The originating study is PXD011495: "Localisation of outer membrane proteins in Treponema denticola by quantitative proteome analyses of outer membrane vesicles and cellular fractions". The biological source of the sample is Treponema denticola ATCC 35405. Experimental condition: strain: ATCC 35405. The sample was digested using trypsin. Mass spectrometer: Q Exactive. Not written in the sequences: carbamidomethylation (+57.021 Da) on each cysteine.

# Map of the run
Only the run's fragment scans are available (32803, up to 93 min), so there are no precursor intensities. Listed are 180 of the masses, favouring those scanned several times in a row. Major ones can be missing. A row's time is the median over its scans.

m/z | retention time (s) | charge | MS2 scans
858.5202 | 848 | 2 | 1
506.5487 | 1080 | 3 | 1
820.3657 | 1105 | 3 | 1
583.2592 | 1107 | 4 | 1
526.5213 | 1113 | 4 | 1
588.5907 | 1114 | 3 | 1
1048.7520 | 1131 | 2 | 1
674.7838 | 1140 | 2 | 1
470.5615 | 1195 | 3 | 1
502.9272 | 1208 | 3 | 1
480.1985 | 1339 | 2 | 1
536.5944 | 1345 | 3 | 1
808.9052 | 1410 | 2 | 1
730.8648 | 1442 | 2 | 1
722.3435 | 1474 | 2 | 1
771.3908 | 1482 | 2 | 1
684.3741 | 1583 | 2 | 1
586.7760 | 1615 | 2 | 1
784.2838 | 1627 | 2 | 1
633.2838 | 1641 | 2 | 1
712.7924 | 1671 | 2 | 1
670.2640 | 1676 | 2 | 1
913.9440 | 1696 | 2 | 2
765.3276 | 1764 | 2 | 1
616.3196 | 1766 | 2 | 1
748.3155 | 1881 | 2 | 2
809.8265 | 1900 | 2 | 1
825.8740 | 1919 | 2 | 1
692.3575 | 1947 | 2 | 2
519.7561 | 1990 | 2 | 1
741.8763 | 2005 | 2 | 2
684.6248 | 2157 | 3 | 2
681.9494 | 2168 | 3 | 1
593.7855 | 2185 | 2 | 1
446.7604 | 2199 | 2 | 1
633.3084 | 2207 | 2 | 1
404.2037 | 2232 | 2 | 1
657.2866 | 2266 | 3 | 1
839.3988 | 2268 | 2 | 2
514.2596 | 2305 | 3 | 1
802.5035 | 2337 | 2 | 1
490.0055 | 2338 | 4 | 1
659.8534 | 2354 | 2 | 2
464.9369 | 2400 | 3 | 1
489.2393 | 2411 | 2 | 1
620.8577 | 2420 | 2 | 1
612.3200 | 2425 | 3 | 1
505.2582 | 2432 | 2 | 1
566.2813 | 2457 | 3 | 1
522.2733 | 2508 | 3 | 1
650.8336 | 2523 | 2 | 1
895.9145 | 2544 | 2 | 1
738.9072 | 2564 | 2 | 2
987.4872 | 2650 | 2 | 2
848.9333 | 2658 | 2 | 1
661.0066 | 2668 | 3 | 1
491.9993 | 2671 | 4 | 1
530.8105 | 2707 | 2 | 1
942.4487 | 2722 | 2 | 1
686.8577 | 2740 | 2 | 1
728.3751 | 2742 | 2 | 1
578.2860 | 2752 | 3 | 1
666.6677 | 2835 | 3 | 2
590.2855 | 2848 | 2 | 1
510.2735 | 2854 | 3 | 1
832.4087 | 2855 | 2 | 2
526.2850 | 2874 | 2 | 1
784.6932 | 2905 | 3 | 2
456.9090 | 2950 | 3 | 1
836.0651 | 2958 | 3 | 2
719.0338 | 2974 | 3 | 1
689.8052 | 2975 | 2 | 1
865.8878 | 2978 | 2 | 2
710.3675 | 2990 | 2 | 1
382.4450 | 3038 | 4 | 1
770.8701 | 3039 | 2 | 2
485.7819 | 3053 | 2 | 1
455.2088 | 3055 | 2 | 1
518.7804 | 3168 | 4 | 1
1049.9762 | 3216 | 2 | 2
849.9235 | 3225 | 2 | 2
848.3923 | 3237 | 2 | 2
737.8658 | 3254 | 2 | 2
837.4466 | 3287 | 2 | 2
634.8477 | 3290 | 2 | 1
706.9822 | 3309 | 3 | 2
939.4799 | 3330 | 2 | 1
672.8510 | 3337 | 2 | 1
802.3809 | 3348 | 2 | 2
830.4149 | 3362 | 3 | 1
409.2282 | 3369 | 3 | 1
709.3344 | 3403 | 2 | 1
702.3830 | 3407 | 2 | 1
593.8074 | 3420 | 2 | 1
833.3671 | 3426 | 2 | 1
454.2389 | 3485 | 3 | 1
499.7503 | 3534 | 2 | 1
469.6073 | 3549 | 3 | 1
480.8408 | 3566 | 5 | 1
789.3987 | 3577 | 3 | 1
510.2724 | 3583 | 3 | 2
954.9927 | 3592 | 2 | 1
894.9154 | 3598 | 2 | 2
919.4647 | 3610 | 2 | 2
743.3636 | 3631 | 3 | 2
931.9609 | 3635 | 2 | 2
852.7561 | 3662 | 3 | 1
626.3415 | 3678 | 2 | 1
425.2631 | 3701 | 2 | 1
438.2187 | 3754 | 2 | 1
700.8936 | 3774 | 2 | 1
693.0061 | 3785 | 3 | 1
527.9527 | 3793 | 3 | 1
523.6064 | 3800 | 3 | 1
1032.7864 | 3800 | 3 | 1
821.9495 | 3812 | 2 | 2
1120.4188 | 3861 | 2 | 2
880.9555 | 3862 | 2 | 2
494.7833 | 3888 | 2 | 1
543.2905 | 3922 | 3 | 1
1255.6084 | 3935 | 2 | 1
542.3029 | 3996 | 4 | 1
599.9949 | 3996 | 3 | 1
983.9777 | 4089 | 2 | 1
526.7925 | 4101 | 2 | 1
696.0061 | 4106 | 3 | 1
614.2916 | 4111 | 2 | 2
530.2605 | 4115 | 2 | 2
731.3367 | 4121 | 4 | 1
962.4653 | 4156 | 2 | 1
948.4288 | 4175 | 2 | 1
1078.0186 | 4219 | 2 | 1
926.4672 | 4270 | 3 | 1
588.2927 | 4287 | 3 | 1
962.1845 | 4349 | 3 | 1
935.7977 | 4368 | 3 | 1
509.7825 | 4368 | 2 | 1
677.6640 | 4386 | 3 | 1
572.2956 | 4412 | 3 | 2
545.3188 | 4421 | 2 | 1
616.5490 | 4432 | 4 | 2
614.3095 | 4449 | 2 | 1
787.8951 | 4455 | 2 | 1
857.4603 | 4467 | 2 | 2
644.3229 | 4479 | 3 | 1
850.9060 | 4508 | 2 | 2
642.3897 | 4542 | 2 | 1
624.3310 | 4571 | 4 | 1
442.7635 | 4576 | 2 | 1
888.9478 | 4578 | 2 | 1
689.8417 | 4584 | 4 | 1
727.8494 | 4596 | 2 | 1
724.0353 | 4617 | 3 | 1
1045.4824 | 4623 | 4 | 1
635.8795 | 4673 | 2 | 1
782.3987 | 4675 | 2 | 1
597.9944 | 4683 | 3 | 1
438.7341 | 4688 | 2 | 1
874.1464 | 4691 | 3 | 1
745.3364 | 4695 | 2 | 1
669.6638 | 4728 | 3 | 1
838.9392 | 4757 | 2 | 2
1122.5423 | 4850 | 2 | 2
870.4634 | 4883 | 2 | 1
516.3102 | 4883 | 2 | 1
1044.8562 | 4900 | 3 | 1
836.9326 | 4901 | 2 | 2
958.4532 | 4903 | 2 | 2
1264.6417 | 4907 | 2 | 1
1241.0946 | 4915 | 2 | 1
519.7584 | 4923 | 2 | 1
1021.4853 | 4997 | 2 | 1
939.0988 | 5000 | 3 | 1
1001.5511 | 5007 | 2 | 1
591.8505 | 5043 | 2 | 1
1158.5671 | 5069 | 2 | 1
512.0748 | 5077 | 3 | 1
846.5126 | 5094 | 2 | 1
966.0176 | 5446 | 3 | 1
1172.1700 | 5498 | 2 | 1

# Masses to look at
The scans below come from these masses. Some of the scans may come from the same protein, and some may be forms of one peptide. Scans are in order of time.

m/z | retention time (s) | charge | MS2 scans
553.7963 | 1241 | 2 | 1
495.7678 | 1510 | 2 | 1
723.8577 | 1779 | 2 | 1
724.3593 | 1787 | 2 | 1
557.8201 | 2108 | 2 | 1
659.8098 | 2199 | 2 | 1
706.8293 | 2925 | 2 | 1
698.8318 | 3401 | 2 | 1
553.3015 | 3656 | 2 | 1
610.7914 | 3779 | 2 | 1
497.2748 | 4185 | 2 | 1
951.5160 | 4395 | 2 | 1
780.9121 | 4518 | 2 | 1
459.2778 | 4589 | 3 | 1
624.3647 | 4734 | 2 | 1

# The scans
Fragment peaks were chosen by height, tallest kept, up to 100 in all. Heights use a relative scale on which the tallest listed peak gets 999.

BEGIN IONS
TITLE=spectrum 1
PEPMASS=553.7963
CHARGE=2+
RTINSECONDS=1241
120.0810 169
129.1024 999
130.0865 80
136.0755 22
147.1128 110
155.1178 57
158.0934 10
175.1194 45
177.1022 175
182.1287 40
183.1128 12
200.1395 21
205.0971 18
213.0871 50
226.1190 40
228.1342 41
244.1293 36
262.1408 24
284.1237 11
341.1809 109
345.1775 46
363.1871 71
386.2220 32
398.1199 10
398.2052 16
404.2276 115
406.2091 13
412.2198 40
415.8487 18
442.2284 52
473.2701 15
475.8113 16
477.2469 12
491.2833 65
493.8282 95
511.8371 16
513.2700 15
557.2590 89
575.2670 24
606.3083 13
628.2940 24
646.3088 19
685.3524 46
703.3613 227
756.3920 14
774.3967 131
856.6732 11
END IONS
Fragment assignments: 147.11 y1, 262.14 y2, 363.19 y3, 491.28 y4, 606.31 y5, 703.36 y6, 774.40 y7, 205.10 b2, 404.23 b4, 129.10 y1-H2O, 130.09 y1-NH3, 244.13 y2-H2O, 345.18 y3-H2O, 473.27 y4-H2O, 685.35 y6-H2O, 756.39 y7-H2O, 386.22 b4-H2O, 177.10 a2, 200.14 int(KA), 213.09 int(PD), 284.12 int(APD), 341.18 int(PDK), 412.22 int(KAPD), 442.23 int(PDKT), 557.26 int(PDKTD), 120.08 immonium F
Sequence: GFKAPDKTDK
Conf.: 0.99

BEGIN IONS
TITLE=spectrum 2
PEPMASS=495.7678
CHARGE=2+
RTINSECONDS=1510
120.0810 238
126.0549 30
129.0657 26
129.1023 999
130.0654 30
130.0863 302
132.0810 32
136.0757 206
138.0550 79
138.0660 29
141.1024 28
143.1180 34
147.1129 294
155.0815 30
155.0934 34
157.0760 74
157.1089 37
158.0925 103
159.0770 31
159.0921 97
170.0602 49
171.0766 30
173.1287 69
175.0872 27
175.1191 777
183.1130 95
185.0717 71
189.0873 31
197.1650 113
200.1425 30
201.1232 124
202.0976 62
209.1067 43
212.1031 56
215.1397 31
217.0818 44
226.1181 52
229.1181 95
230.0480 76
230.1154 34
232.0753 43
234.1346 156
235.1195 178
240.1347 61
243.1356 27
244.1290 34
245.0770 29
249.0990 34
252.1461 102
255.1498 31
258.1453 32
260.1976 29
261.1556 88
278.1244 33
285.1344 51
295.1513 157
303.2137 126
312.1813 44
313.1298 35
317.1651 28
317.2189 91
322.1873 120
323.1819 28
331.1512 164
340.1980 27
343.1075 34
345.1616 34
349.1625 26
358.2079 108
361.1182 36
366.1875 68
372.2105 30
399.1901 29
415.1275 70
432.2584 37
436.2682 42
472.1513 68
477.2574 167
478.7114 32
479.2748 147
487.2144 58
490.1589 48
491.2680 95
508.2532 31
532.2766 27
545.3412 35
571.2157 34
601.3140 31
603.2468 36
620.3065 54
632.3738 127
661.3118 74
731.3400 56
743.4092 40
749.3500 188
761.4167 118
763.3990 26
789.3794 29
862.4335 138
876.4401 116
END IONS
Fragment assignments: 175.12 y1, 303.21 y2, 432.26 y3, 545.34 y4, 632.37 y5, 761.42 y6, 876.44 y7, 229.12 b2, 157.11 y1-H2O, 158.09 y1-NH3, 743.41 y6-H2O, 372.21 y6-H2O 2+, 201.12 a2
Sequence: LDESLEKR as its M+1 isotope
Conf.: 0.99

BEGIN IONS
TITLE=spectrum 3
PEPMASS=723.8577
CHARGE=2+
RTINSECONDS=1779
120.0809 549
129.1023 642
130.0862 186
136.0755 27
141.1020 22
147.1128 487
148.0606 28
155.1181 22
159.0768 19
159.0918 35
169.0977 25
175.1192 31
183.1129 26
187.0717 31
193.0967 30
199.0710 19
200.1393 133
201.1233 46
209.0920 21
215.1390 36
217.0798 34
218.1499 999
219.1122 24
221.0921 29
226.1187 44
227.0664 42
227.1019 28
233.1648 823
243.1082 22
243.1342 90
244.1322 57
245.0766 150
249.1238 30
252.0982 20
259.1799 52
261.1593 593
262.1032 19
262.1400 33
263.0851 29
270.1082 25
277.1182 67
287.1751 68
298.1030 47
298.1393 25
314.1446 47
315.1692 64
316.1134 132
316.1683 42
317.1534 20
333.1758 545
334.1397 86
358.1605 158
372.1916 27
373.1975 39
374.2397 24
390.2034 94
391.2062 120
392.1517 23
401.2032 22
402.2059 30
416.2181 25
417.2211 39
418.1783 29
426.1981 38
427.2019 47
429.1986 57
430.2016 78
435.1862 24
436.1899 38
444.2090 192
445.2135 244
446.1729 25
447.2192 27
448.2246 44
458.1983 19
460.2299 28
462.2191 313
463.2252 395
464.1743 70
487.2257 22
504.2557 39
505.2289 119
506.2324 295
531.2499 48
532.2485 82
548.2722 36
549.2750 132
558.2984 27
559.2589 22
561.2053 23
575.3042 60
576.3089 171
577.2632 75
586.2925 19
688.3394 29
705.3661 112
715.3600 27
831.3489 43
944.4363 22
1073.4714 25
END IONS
Fragment assignments: 147.11 y1, 261.16 y2, 374.24 y3, 200.14 b2, 315.17 b3, 402.21 b4, 531.25 b5, 831.35 b8, 944.44 b9, 1073.47 b10, 129.10 y1-H2O, 130.09 y1-NH3, 244.13 y2-NH3, 183.11 b2-NH3, 298.14 b3-NH3, 314.14 b6-H2O 2+, 287.18 a3
Sequence: KADSENADLELNK
Conf.: 0.99

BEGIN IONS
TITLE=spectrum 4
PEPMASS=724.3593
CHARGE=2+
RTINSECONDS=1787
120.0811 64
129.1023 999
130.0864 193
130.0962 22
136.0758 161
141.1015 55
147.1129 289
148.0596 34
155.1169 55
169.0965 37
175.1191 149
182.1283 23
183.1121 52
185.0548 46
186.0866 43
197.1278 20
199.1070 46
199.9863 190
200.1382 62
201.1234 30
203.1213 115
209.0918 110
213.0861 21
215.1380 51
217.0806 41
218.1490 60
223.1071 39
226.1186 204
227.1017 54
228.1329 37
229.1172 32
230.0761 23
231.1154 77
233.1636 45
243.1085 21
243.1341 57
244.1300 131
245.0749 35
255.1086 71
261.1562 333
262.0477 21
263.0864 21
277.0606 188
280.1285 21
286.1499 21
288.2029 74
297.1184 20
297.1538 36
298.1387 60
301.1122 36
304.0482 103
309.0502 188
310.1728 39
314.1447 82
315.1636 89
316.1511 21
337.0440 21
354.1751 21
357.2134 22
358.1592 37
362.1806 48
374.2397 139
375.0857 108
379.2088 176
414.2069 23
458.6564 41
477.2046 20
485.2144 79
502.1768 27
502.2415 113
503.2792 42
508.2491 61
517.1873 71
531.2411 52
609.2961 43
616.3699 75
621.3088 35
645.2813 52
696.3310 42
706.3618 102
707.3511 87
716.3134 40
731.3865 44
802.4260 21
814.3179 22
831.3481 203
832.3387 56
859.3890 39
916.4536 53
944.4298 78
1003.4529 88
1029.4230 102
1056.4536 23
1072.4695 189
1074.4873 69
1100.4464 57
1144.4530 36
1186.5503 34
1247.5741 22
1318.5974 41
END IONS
Fragment assignments: 147.11 y1, 261.16 y2, 374.24 y3, 503.28 y4, 616.37 y5, 731.39 y6, 802.43 y7, 1247.57 y11, 1318.60 y12, 200.14 b2, 315.16 b3, 531.24 b5, 645.28 b6, 716.31 b7, 831.35 b8, 944.43 b9, 1186.55 b11, 129.10 y1-H2O, 130.09 y1-NH3, 244.13 y2-NH3, 357.21 y3-NH3, 182.13 b2-H2O, 183.11 b2-NH3, 297.15 b3-H2O, 298.14 b3-NH3, 314.14 b6-H2O 2+, 814.32 b8-NH3, 1056.45 b10-NH3, 301.11 int(NAD), 358.16 int(DLE)
Sequence: KADSENADLELNK as its M+1 isotope
Conf.: 0.99

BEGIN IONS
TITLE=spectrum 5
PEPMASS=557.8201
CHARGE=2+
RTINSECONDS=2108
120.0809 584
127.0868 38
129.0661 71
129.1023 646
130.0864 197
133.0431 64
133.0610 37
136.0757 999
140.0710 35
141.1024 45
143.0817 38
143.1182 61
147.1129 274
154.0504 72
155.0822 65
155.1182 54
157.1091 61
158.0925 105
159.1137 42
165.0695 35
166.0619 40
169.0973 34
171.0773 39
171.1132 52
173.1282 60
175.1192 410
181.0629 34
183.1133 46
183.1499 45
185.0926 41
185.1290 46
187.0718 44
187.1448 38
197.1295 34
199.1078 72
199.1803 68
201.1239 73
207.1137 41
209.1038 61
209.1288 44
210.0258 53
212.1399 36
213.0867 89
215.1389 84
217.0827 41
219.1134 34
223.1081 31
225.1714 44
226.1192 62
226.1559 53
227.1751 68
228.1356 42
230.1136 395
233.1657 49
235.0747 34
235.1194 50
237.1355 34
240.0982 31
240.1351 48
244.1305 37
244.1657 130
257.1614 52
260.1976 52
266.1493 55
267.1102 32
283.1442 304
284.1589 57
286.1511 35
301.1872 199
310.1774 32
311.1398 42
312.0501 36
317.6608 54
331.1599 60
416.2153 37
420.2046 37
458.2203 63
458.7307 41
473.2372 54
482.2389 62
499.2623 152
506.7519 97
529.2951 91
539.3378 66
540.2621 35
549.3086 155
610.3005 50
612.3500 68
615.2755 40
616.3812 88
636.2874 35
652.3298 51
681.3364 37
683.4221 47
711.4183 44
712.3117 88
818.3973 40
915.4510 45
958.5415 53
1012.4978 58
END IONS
Fragment assignments: 175.12 y1, 616.38 y5, 958.54 y8, 499.26 b4, 612.35 b5, 711.42 b6, 157.11 y1-H2O, 158.09 y1-NH3, 286.15 y2-NH3, 482.24 b4-NH3, 683.42 a6, 549.31 precursor-NH3 2+
Sequence: RLNDLVTQR
Conf.: 0.90

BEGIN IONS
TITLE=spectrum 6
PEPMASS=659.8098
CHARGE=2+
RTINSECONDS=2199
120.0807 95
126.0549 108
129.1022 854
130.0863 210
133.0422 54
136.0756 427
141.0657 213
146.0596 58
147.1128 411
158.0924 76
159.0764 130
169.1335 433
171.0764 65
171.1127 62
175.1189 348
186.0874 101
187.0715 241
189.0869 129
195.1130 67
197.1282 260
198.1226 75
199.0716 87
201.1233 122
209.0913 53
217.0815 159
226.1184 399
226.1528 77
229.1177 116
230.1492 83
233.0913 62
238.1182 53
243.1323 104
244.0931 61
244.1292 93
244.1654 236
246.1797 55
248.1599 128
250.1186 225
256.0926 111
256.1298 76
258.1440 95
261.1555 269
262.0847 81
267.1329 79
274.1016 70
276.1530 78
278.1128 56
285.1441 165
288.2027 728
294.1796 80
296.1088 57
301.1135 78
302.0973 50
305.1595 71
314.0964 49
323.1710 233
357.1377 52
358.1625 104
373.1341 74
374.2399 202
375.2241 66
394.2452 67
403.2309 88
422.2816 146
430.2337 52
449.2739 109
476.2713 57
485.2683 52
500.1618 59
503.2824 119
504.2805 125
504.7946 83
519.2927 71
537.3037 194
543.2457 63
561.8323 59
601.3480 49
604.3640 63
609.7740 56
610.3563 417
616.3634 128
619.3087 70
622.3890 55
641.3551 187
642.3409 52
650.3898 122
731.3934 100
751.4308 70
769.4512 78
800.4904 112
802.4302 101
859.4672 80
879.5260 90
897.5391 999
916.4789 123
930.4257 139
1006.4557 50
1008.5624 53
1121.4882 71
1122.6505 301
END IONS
Compared with scan 3, this peptide measures about 128.10 Da lighter. Recurring here: scan 3's y1, y2 and y3. Moved by the same mass: scan 3's b3 to 187.07 (b2 here).
Fragment assignments: 147.11 y1, 261.16 y2, 374.24 y3, 503.28 y4, 616.36 y5, 731.39 y6, 802.43 y7, 916.48 y8, 187.07 b2, 274.10 b3, 129.10 y1-H2O, 130.09 y1-NH3, 244.13 y2-NH3, 485.27 y4-H2O, 256.09 b3-H2O, 500.16 b5-NH3, 159.08 a2
Sequence: ADSENADLELNK
Conf.: 0.99

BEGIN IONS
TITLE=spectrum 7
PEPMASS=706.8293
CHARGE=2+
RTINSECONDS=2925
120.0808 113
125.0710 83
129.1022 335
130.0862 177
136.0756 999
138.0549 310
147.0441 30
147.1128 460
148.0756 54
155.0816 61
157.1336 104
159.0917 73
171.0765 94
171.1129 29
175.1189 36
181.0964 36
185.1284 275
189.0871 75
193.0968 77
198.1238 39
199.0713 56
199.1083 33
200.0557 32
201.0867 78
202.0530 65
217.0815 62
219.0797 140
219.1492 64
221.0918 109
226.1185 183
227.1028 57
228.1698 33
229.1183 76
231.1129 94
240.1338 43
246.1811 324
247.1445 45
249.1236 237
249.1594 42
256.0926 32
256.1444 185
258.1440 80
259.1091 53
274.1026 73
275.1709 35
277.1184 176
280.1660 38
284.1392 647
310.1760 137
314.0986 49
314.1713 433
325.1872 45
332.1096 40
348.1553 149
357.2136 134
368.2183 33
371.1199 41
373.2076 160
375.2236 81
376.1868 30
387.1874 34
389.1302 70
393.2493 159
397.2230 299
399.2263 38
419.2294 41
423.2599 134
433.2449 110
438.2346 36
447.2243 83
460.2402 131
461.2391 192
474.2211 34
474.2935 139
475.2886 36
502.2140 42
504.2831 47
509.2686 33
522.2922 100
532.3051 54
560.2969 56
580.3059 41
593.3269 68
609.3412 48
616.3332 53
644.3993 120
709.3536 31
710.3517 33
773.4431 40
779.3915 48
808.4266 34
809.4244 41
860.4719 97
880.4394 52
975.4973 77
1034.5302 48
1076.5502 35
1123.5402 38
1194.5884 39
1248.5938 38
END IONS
Fragment assignments: 147.11 y1, 373.21 y3, 460.24 y4, 616.33 y6, 779.39 y7, 880.44 y8, 1123.54 y10, 1194.59 y11, 219.08 b2, 129.10 y1-H2O, 130.09 y1-NH3, 258.14 y2-H2O, 155.08 b2-CH4SO, 226.12 b3-CH4SO, 136.08 immonium Y, 159.09 immonium W
Sequence: AM(+15.99)AGWTYGVSPEK
Conf.: 0.99

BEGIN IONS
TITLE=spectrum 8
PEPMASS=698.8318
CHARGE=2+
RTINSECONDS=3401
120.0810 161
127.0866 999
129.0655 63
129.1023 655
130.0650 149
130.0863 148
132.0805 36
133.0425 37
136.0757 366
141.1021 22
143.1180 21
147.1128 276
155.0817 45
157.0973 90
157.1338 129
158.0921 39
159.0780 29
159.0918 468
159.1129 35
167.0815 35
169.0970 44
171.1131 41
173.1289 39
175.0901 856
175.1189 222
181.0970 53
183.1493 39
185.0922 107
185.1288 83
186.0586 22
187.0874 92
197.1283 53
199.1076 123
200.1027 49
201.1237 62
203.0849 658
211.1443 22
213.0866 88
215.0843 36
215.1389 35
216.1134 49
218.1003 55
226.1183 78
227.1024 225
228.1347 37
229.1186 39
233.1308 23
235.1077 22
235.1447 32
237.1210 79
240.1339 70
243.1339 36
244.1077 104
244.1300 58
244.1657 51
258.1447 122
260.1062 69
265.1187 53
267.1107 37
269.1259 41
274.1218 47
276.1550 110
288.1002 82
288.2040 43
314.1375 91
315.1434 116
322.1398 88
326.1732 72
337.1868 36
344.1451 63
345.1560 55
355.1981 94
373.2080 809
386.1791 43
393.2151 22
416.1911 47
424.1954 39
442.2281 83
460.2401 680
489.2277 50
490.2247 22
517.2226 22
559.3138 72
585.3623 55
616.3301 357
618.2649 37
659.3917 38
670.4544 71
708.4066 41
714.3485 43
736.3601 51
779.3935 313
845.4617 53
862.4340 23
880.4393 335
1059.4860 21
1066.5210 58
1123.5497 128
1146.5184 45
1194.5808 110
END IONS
Compared with scan 7, the neutral mass is about 15.99 Da lighter. Shared peaks include scan 7's y1, y3, y4, y6, y7, y8, y10 and y11. Shifted by that mass: that scan's b2 to 203.08.
Fragment assignments: 147.11 y1, 276.16 y2, 373.21 y3, 460.24 y4, 559.31 y5, 616.33 y6, 779.39 y7, 880.44 y8, 1066.52 y9, 1123.55 y10, 1194.58 y11, 203.08 b2, 274.12 b3, 517.22 b5, 618.26 b6, 129.10 y1-H2O, 130.09 y1-NH3, 258.14 y2-H2O, 355.20 y3-H2O, 442.23 y4-H2O, 862.43 y8-H2O, 175.09 a2, 489.23 a5, 129.07 int(AG), 157.10 int(GV), 167.08 int(SP-H2O), 185.09 int(SP), 199.11 int(PE-CO), 216.11 int(GW-CO), 226.12 int(GVS-H2O), 227.10 int(PE), 237.12 int(TY-CO), 244.11 int(GW), 244.13 int(GVS), 260.11 int(MAG), 265.12 int(TY), 314.14 int(SPE), 315.14 int(AGW), 322.14 int(TYG), 345.16 int(GWT), 416.19 int(AGWT), 136.08 immonium Y, 159.09 immonium W
Sequence: AMAGWTYGVSPEK
Conf.: 0.99

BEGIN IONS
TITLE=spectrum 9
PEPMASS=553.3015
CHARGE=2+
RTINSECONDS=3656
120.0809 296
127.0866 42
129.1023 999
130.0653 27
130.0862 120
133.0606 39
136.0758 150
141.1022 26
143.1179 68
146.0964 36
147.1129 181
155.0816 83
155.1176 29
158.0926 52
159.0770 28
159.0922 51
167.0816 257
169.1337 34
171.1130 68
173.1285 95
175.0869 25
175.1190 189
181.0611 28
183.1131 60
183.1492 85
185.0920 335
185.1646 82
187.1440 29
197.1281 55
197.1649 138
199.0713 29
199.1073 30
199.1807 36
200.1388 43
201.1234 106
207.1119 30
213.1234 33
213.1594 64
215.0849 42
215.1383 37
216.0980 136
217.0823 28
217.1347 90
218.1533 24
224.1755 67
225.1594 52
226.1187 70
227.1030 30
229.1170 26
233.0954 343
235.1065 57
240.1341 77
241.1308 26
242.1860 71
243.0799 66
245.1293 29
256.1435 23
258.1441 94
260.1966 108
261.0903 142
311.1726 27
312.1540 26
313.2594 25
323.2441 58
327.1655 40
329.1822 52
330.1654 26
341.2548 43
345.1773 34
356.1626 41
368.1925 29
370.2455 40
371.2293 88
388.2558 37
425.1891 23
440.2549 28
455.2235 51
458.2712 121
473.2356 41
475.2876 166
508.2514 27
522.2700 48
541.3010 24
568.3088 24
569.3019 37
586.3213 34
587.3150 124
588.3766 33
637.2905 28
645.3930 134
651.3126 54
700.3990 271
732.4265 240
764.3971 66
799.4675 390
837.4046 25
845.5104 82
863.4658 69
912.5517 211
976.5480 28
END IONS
Fragment assignments: 147.11 y1, 260.20 y2, 388.26 y3, 475.29 y4, 588.38 y5, 645.39 y6, 732.43 y7, 845.51 y8, 976.55 y9, 261.09 b2, 129.10 y1-H2O, 130.09 y1-NH3, 242.19 y2-H2O, 370.25 y3-H2O, 371.23 y3-NH3, 243.08 b2-H2O, 356.16 b3-H2O, 233.10 a2, 240.13 int(LSG-H2O), 258.14 int(LSG), 311.17 int(LSQ-H2O), 329.18 int(LSQ), 345.18 int(SGLS)
Sequence: EMLSGLSQLK
Conf.: 0.99

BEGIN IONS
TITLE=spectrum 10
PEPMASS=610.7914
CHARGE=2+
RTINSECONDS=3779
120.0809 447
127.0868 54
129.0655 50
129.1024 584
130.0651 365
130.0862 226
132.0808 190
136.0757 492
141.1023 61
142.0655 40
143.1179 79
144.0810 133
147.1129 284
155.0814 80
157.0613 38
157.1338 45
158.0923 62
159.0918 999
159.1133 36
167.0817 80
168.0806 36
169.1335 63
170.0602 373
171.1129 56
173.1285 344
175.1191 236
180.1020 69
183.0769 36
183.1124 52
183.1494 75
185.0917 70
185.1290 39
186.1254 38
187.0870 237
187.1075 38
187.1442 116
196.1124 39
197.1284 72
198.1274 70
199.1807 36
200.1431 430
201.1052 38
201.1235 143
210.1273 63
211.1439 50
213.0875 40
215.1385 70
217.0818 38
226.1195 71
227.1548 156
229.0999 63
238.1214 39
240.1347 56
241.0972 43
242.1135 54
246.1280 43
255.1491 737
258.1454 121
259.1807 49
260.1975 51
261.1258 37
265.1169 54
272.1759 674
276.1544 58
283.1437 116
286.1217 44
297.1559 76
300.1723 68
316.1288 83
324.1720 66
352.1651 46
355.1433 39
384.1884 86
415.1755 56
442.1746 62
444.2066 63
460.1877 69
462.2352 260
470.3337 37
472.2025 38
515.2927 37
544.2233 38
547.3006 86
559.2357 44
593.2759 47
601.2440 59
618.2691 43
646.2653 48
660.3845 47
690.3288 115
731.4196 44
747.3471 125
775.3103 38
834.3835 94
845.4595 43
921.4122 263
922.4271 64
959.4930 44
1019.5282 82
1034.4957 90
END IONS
Fragment assignments: 147.11 y1, 276.15 y2, 462.24 y3, 593.28 y4, 690.33 y5, 747.35 y6, 834.38 y7, 921.41 y8, 1034.50 y9, 300.17 b2, 129.10 y1-H2O, 130.09 y1-NH3, 258.15 y2-H2O, 272.18 a2, 242.11 int(SGP), 286.12 int(GPM), 472.20 int(GPMW), 544.22 int(PMWE), 159.09 immonium W
Sequence: WLSSGPMWEK
Conf.: 0.99

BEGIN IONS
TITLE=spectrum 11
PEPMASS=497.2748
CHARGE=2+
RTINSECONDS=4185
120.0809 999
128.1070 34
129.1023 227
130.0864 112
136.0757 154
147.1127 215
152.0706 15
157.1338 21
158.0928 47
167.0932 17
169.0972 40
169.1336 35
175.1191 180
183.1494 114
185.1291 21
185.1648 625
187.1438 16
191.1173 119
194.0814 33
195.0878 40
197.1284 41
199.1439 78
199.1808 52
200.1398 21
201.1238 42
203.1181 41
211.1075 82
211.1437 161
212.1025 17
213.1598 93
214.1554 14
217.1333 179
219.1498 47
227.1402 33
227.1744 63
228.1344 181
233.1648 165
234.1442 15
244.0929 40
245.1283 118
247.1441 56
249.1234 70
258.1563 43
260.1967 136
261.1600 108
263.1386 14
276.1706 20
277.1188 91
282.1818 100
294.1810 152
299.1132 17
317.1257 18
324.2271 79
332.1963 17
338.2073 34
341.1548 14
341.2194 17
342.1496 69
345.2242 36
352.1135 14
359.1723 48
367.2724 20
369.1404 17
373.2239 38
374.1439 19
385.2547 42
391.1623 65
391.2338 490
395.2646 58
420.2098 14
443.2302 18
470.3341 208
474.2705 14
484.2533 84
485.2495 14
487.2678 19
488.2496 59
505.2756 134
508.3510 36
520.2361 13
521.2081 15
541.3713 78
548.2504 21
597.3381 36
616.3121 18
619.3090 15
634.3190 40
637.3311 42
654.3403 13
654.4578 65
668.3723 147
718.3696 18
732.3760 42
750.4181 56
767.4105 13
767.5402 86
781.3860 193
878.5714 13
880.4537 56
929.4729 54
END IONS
Fragment assignments: 147.11 y1, 294.18 y2, 391.23 y3, 505.28 y4, 634.32 y5, 781.39 y6, 880.45 y7, 213.16 b2, 129.10 y1-H2O, 130.09 y1-NH3, 276.17 y2-H2O, 373.22 y3-H2O, 487.27 y4-H2O, 488.25 y4-NH3, 616.31 y5-H2O, 185.16 a2, 359.17 int(NPF), 391.16 int(FEN), 120.08 immonium F
Sequence: IVFENPFK
Conf.: 0.99
Probably co-isolated: VQILAPIIK, charge 2, m/z 497.84; its peaks: 228.13 b2, 260.20 y2, 341.22 b3, 470.33 y4, 541.37 y5, 654.46 y6, 767.54 y7

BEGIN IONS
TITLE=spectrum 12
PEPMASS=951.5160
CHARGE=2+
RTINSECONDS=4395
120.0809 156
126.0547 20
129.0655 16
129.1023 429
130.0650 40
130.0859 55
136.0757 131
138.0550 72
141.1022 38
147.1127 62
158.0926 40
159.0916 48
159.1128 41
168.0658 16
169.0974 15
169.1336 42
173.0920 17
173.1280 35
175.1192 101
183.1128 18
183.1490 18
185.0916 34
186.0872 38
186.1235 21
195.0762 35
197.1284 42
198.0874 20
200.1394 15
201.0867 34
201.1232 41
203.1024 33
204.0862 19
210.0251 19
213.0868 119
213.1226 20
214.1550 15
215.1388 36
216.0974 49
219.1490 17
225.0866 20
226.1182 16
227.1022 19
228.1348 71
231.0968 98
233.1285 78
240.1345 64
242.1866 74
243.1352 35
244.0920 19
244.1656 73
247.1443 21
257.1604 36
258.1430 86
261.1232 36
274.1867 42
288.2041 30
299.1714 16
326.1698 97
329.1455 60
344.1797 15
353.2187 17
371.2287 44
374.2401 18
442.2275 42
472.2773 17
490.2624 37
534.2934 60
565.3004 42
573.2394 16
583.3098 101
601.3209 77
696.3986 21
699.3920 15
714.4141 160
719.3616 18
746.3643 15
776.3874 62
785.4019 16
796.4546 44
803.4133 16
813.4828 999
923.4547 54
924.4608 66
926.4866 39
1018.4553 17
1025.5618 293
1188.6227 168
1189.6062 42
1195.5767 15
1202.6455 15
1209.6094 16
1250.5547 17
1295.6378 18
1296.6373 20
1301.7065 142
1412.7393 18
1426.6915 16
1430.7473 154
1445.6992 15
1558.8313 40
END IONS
Fragment assignments: 274.19 y2, 490.26 y4, 813.48 y7, 1025.56 y9, 1188.62 y10, 1301.71 y11, 1430.75 y12, 1558.83 y13, 231.10 b2, 344.18 b3, 472.28 b4, 601.32 b5, 714.41 b6, 257.16 y2-NH3, 699.39 y6-NH3, 796.45 y7-NH3, 213.09 b2-H2O, 326.17 b3-H2O, 583.31 b5-H2O, 696.40 b6-H2O, 203.10 a2, 173.13 int(LS-CO), 183.11 int(LS-H2O), 197.13 int(TI-H2O), 201.12 int(LS), 215.14 int(TI), 233.13 int(YP-CO), 240.13 int(KE-H2O), 242.19 int(IK), 243.14 int(EL), 258.14 int(KE), 261.12 int(YP), 353.22 int(IKE-H2O), 371.23 int(IKE), 534.29 int(KELY), 136.08 immonium Y
Sequence: ETIKELYPDPLLSERV
Conf.: 0.99

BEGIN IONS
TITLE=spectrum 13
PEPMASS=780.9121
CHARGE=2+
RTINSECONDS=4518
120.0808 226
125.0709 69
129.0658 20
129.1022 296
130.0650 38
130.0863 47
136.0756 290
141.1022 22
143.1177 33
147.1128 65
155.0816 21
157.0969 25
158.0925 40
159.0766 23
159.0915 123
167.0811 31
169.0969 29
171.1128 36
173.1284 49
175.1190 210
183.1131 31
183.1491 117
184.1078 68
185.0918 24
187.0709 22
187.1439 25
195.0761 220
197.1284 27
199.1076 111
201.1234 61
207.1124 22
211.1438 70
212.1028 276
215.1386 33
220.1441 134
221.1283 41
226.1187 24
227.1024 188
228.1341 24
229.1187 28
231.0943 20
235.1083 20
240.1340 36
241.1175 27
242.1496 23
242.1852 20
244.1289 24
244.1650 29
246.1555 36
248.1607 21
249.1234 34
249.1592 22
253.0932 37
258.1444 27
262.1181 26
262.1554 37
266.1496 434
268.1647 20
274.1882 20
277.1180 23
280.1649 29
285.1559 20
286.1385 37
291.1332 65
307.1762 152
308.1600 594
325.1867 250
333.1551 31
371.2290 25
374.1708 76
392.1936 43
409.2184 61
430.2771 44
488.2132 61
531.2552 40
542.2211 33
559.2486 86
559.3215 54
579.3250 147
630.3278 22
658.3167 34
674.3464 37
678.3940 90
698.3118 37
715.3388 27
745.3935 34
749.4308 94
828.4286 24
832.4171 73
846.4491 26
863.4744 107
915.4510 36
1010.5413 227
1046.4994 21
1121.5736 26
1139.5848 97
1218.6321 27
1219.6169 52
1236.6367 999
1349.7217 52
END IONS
Fragment assignments: 175.12 y1, 246.16 y2, 409.22 y3, 579.33 y5, 678.39 y6, 749.43 y7, 863.47 y8, 1010.54 y9, 1139.58 y10, 1236.64 y11, 1349.72 y12, 212.10 b2, 325.19 b3, 158.09 y1-NH3, 392.19 y3-NH3, 846.45 y8-NH3, 1121.57 y10-H2O, 1218.63 y11-H2O, 1219.62 y11-NH3, 195.08 b2-NH3, 307.18 b3-H2O, 308.16 b3-NH3, 184.11 a2, 129.10 int(VG-CO), 143.12 int(AV-CO), 157.10 int(VG), 171.11 int(AV), 183.15 int(PL-CO), 199.11 int(PE-CO), 207.11 int(YA-CO), 211.14 int(PL), 227.10 int(PE), 228.13 int(AVG), 235.11 int(YA), 249.12 int(EF-CO), 262.12 int(FN), 277.12 int(EF), 285.16 int(NAV), 333.16 int(FNA), 374.17 int(PEF), 488.21 int(PEFN), 559.25 int(PEFNA), 658.32 int(PEFNAV), 120.08 immonium F, 136.08 immonium Y
Sequence: NPLPEFNAVGIYAR
Conf.: 0.99

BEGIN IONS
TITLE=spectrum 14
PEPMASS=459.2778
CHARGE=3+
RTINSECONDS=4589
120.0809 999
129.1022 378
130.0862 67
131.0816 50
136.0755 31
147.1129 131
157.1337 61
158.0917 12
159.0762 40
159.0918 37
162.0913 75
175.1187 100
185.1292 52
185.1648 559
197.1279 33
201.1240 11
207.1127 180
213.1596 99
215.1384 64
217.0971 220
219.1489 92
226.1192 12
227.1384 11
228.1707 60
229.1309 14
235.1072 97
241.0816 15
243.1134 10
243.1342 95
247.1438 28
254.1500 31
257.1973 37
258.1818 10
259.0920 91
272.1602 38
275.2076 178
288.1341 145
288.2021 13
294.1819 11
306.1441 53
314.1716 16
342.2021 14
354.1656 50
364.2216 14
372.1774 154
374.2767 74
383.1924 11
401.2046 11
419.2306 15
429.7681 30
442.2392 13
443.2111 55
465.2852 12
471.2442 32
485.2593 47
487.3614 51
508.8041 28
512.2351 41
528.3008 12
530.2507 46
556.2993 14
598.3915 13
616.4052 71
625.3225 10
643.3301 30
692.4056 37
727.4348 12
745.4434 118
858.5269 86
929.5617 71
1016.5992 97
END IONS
Fragment assignments: 147.11 y1, 275.21 y2, 374.28 y3, 487.36 y4, 616.41 y5, 745.44 y6, 858.53 y7, 429.77 y7 2+, 929.56 y8, 465.29 y8 2+, 1016.60 y9, 508.80 y9 2+, 213.16 b2, 129.10 y1-H2O, 130.09 y1-NH3, 257.20 y2-H2O, 258.18 y2-NH3, 598.39 y5-H2O, 727.43 y6-H2O, 364.22 y6-H2O 2+, 185.16 a2, 131.08 int(SA-CO), 157.13 int(AL-CO), 159.08 int(SA), 185.13 int(AL), 207.11 int(FS-CO), 215.14 int(LE-CO), 217.10 int(FS-H2O), 219.15 int(VF-CO), 228.17 int(VK), 235.11 int(FS), 241.08 int(EE-H2O), 243.13 int(LE), 247.14 int(VF), 254.15 int(SAL-H2O), 259.09 int(EE), 272.16 int(SAL), 288.13 int(FSA-H2O), 306.14 int(FSA), 314.17 int(ALE), 342.20 int(ELV), 354.17 int(LEE-H2O), 372.18 int(LEE), 401.20 int(SALE), 419.23 int(FSAL), 443.21 int(ALEE), 471.24 int(EELV), 485.26 int(LEEL), 120.08 immonium F
Sequence: LVFSALEELVKK
Conf.: 0.99

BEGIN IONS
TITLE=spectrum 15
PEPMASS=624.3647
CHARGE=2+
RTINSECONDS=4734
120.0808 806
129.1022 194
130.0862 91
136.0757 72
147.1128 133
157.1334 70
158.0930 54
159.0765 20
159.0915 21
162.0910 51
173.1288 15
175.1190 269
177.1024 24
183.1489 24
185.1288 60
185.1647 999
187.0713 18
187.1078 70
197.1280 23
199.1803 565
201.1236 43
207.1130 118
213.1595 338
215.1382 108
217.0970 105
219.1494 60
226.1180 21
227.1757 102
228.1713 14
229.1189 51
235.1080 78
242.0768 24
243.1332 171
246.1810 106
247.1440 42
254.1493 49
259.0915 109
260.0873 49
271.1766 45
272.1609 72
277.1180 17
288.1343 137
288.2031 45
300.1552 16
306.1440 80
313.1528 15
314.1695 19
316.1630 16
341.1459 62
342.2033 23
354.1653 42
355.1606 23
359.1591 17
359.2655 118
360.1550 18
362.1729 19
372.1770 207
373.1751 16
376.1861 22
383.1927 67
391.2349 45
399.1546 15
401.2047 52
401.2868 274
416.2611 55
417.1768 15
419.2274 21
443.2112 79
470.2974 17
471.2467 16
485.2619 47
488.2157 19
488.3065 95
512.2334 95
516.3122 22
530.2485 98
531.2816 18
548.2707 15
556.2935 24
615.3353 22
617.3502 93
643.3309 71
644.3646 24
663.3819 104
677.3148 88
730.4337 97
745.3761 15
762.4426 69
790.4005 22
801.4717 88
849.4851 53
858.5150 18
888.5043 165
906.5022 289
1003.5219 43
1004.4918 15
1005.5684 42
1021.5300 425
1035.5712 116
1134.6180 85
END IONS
Relative to scan 14, this peptide measures about 128.10 Da lighter. Shared peaks include that scan's b2 and y1. Moved by the same mass: that scan's y3 to 246.18 (y2 here), y4 to 359.27 (y3 here), y5 to 488.31 (y4 here), y6 to 617.35 (y5 here), y7 to 730.43 (y6 here).
Fragment assignments: 147.11 y1, 246.18 y2, 359.27 y3, 488.31 y4, 617.35 y5, 730.43 y6, 801.47 y7, 888.50 y8, 1035.57 y9, 213.16 b2, 129.10 y1-H2O, 130.09 y1-NH3, 228.17 y2-H2O, 470.30 y4-H2O, 185.16 a2, 254.15 int(SAL-H2O), 272.16 int(SAL), 288.13 int(FSA-H2O), 306.14 int(FSA), 314.17 int(ALE), 342.20 int(ELV), 354.17 int(LEE-H2O), 372.18 int(LEE), 401.20 int(SALE), 419.23 int(FSAL), 443.21 int(ALEE), 471.25 int(EELV), 485.26 int(LEEL), 120.08 immonium F
Sequence: LVFSALEELVK
Conf.: 0.99

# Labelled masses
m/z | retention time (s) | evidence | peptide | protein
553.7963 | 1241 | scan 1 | GFKAPDKTDK | Peptidase, M16 family (Q73LJ7)
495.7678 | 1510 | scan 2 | LDESLEKR as its M+1 isotope | Peptidase, M16 family (Q73LJ7)
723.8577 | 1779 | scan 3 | KADSENADLELNK | Peptidase, M16 family (Q73LJ7)
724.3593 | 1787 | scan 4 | KADSENADLELNK as its M+1 isotope | Peptidase, M16 family (Q73LJ7)
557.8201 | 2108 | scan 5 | RLNDLVTQR | Peptidase, M16 family (Q73LJ7)
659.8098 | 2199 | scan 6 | ADSENADLELNK | Peptidase, M16 family (Q73LJ7)
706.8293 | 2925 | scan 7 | AM(+15.99)AGWTYGVSPEK | Peptidase, M16 family (Q73LJ7)
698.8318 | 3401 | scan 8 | AMAGWTYGVSPEK | Peptidase, M16 family (Q73LJ7)
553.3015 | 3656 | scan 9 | EMLSGLSQLK | Peptidase, M16 family (Q73LJ7)
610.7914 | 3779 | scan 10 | WLSSGPMWEK | Peptidase, M16 family (Q73LJ7)
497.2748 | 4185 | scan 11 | IVFENPFK | Peptidase, M16 family (Q73LJ7)
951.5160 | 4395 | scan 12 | ETIKELYPDPLLSERV | Peptidase, M16 family (Q73LJ7)
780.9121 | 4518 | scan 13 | NPLPEFNAVGIYAR | Peptidase, M16 family (Q73LJ7)
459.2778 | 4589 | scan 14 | LVFSALEELVKK | Peptidase, M16 family (Q73LJ7)
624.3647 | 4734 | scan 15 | LVFSALEELVK | Peptidase, M16 family (Q73LJ7)

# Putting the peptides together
- Scans 1, 2, 3, 4, 5, 6, 7, 8, 9, 10, 11, 12, 13, 14 and 15: 13 peptides of Peptidase, M16 family (TDE_1865, Q73LJ7). These scans cover residues 14-27, 369-380, 416-428, 479-486, 678-686, 718-727, 743-755, 796-813, 857-866 and 1002-1017 of its 1017 residues.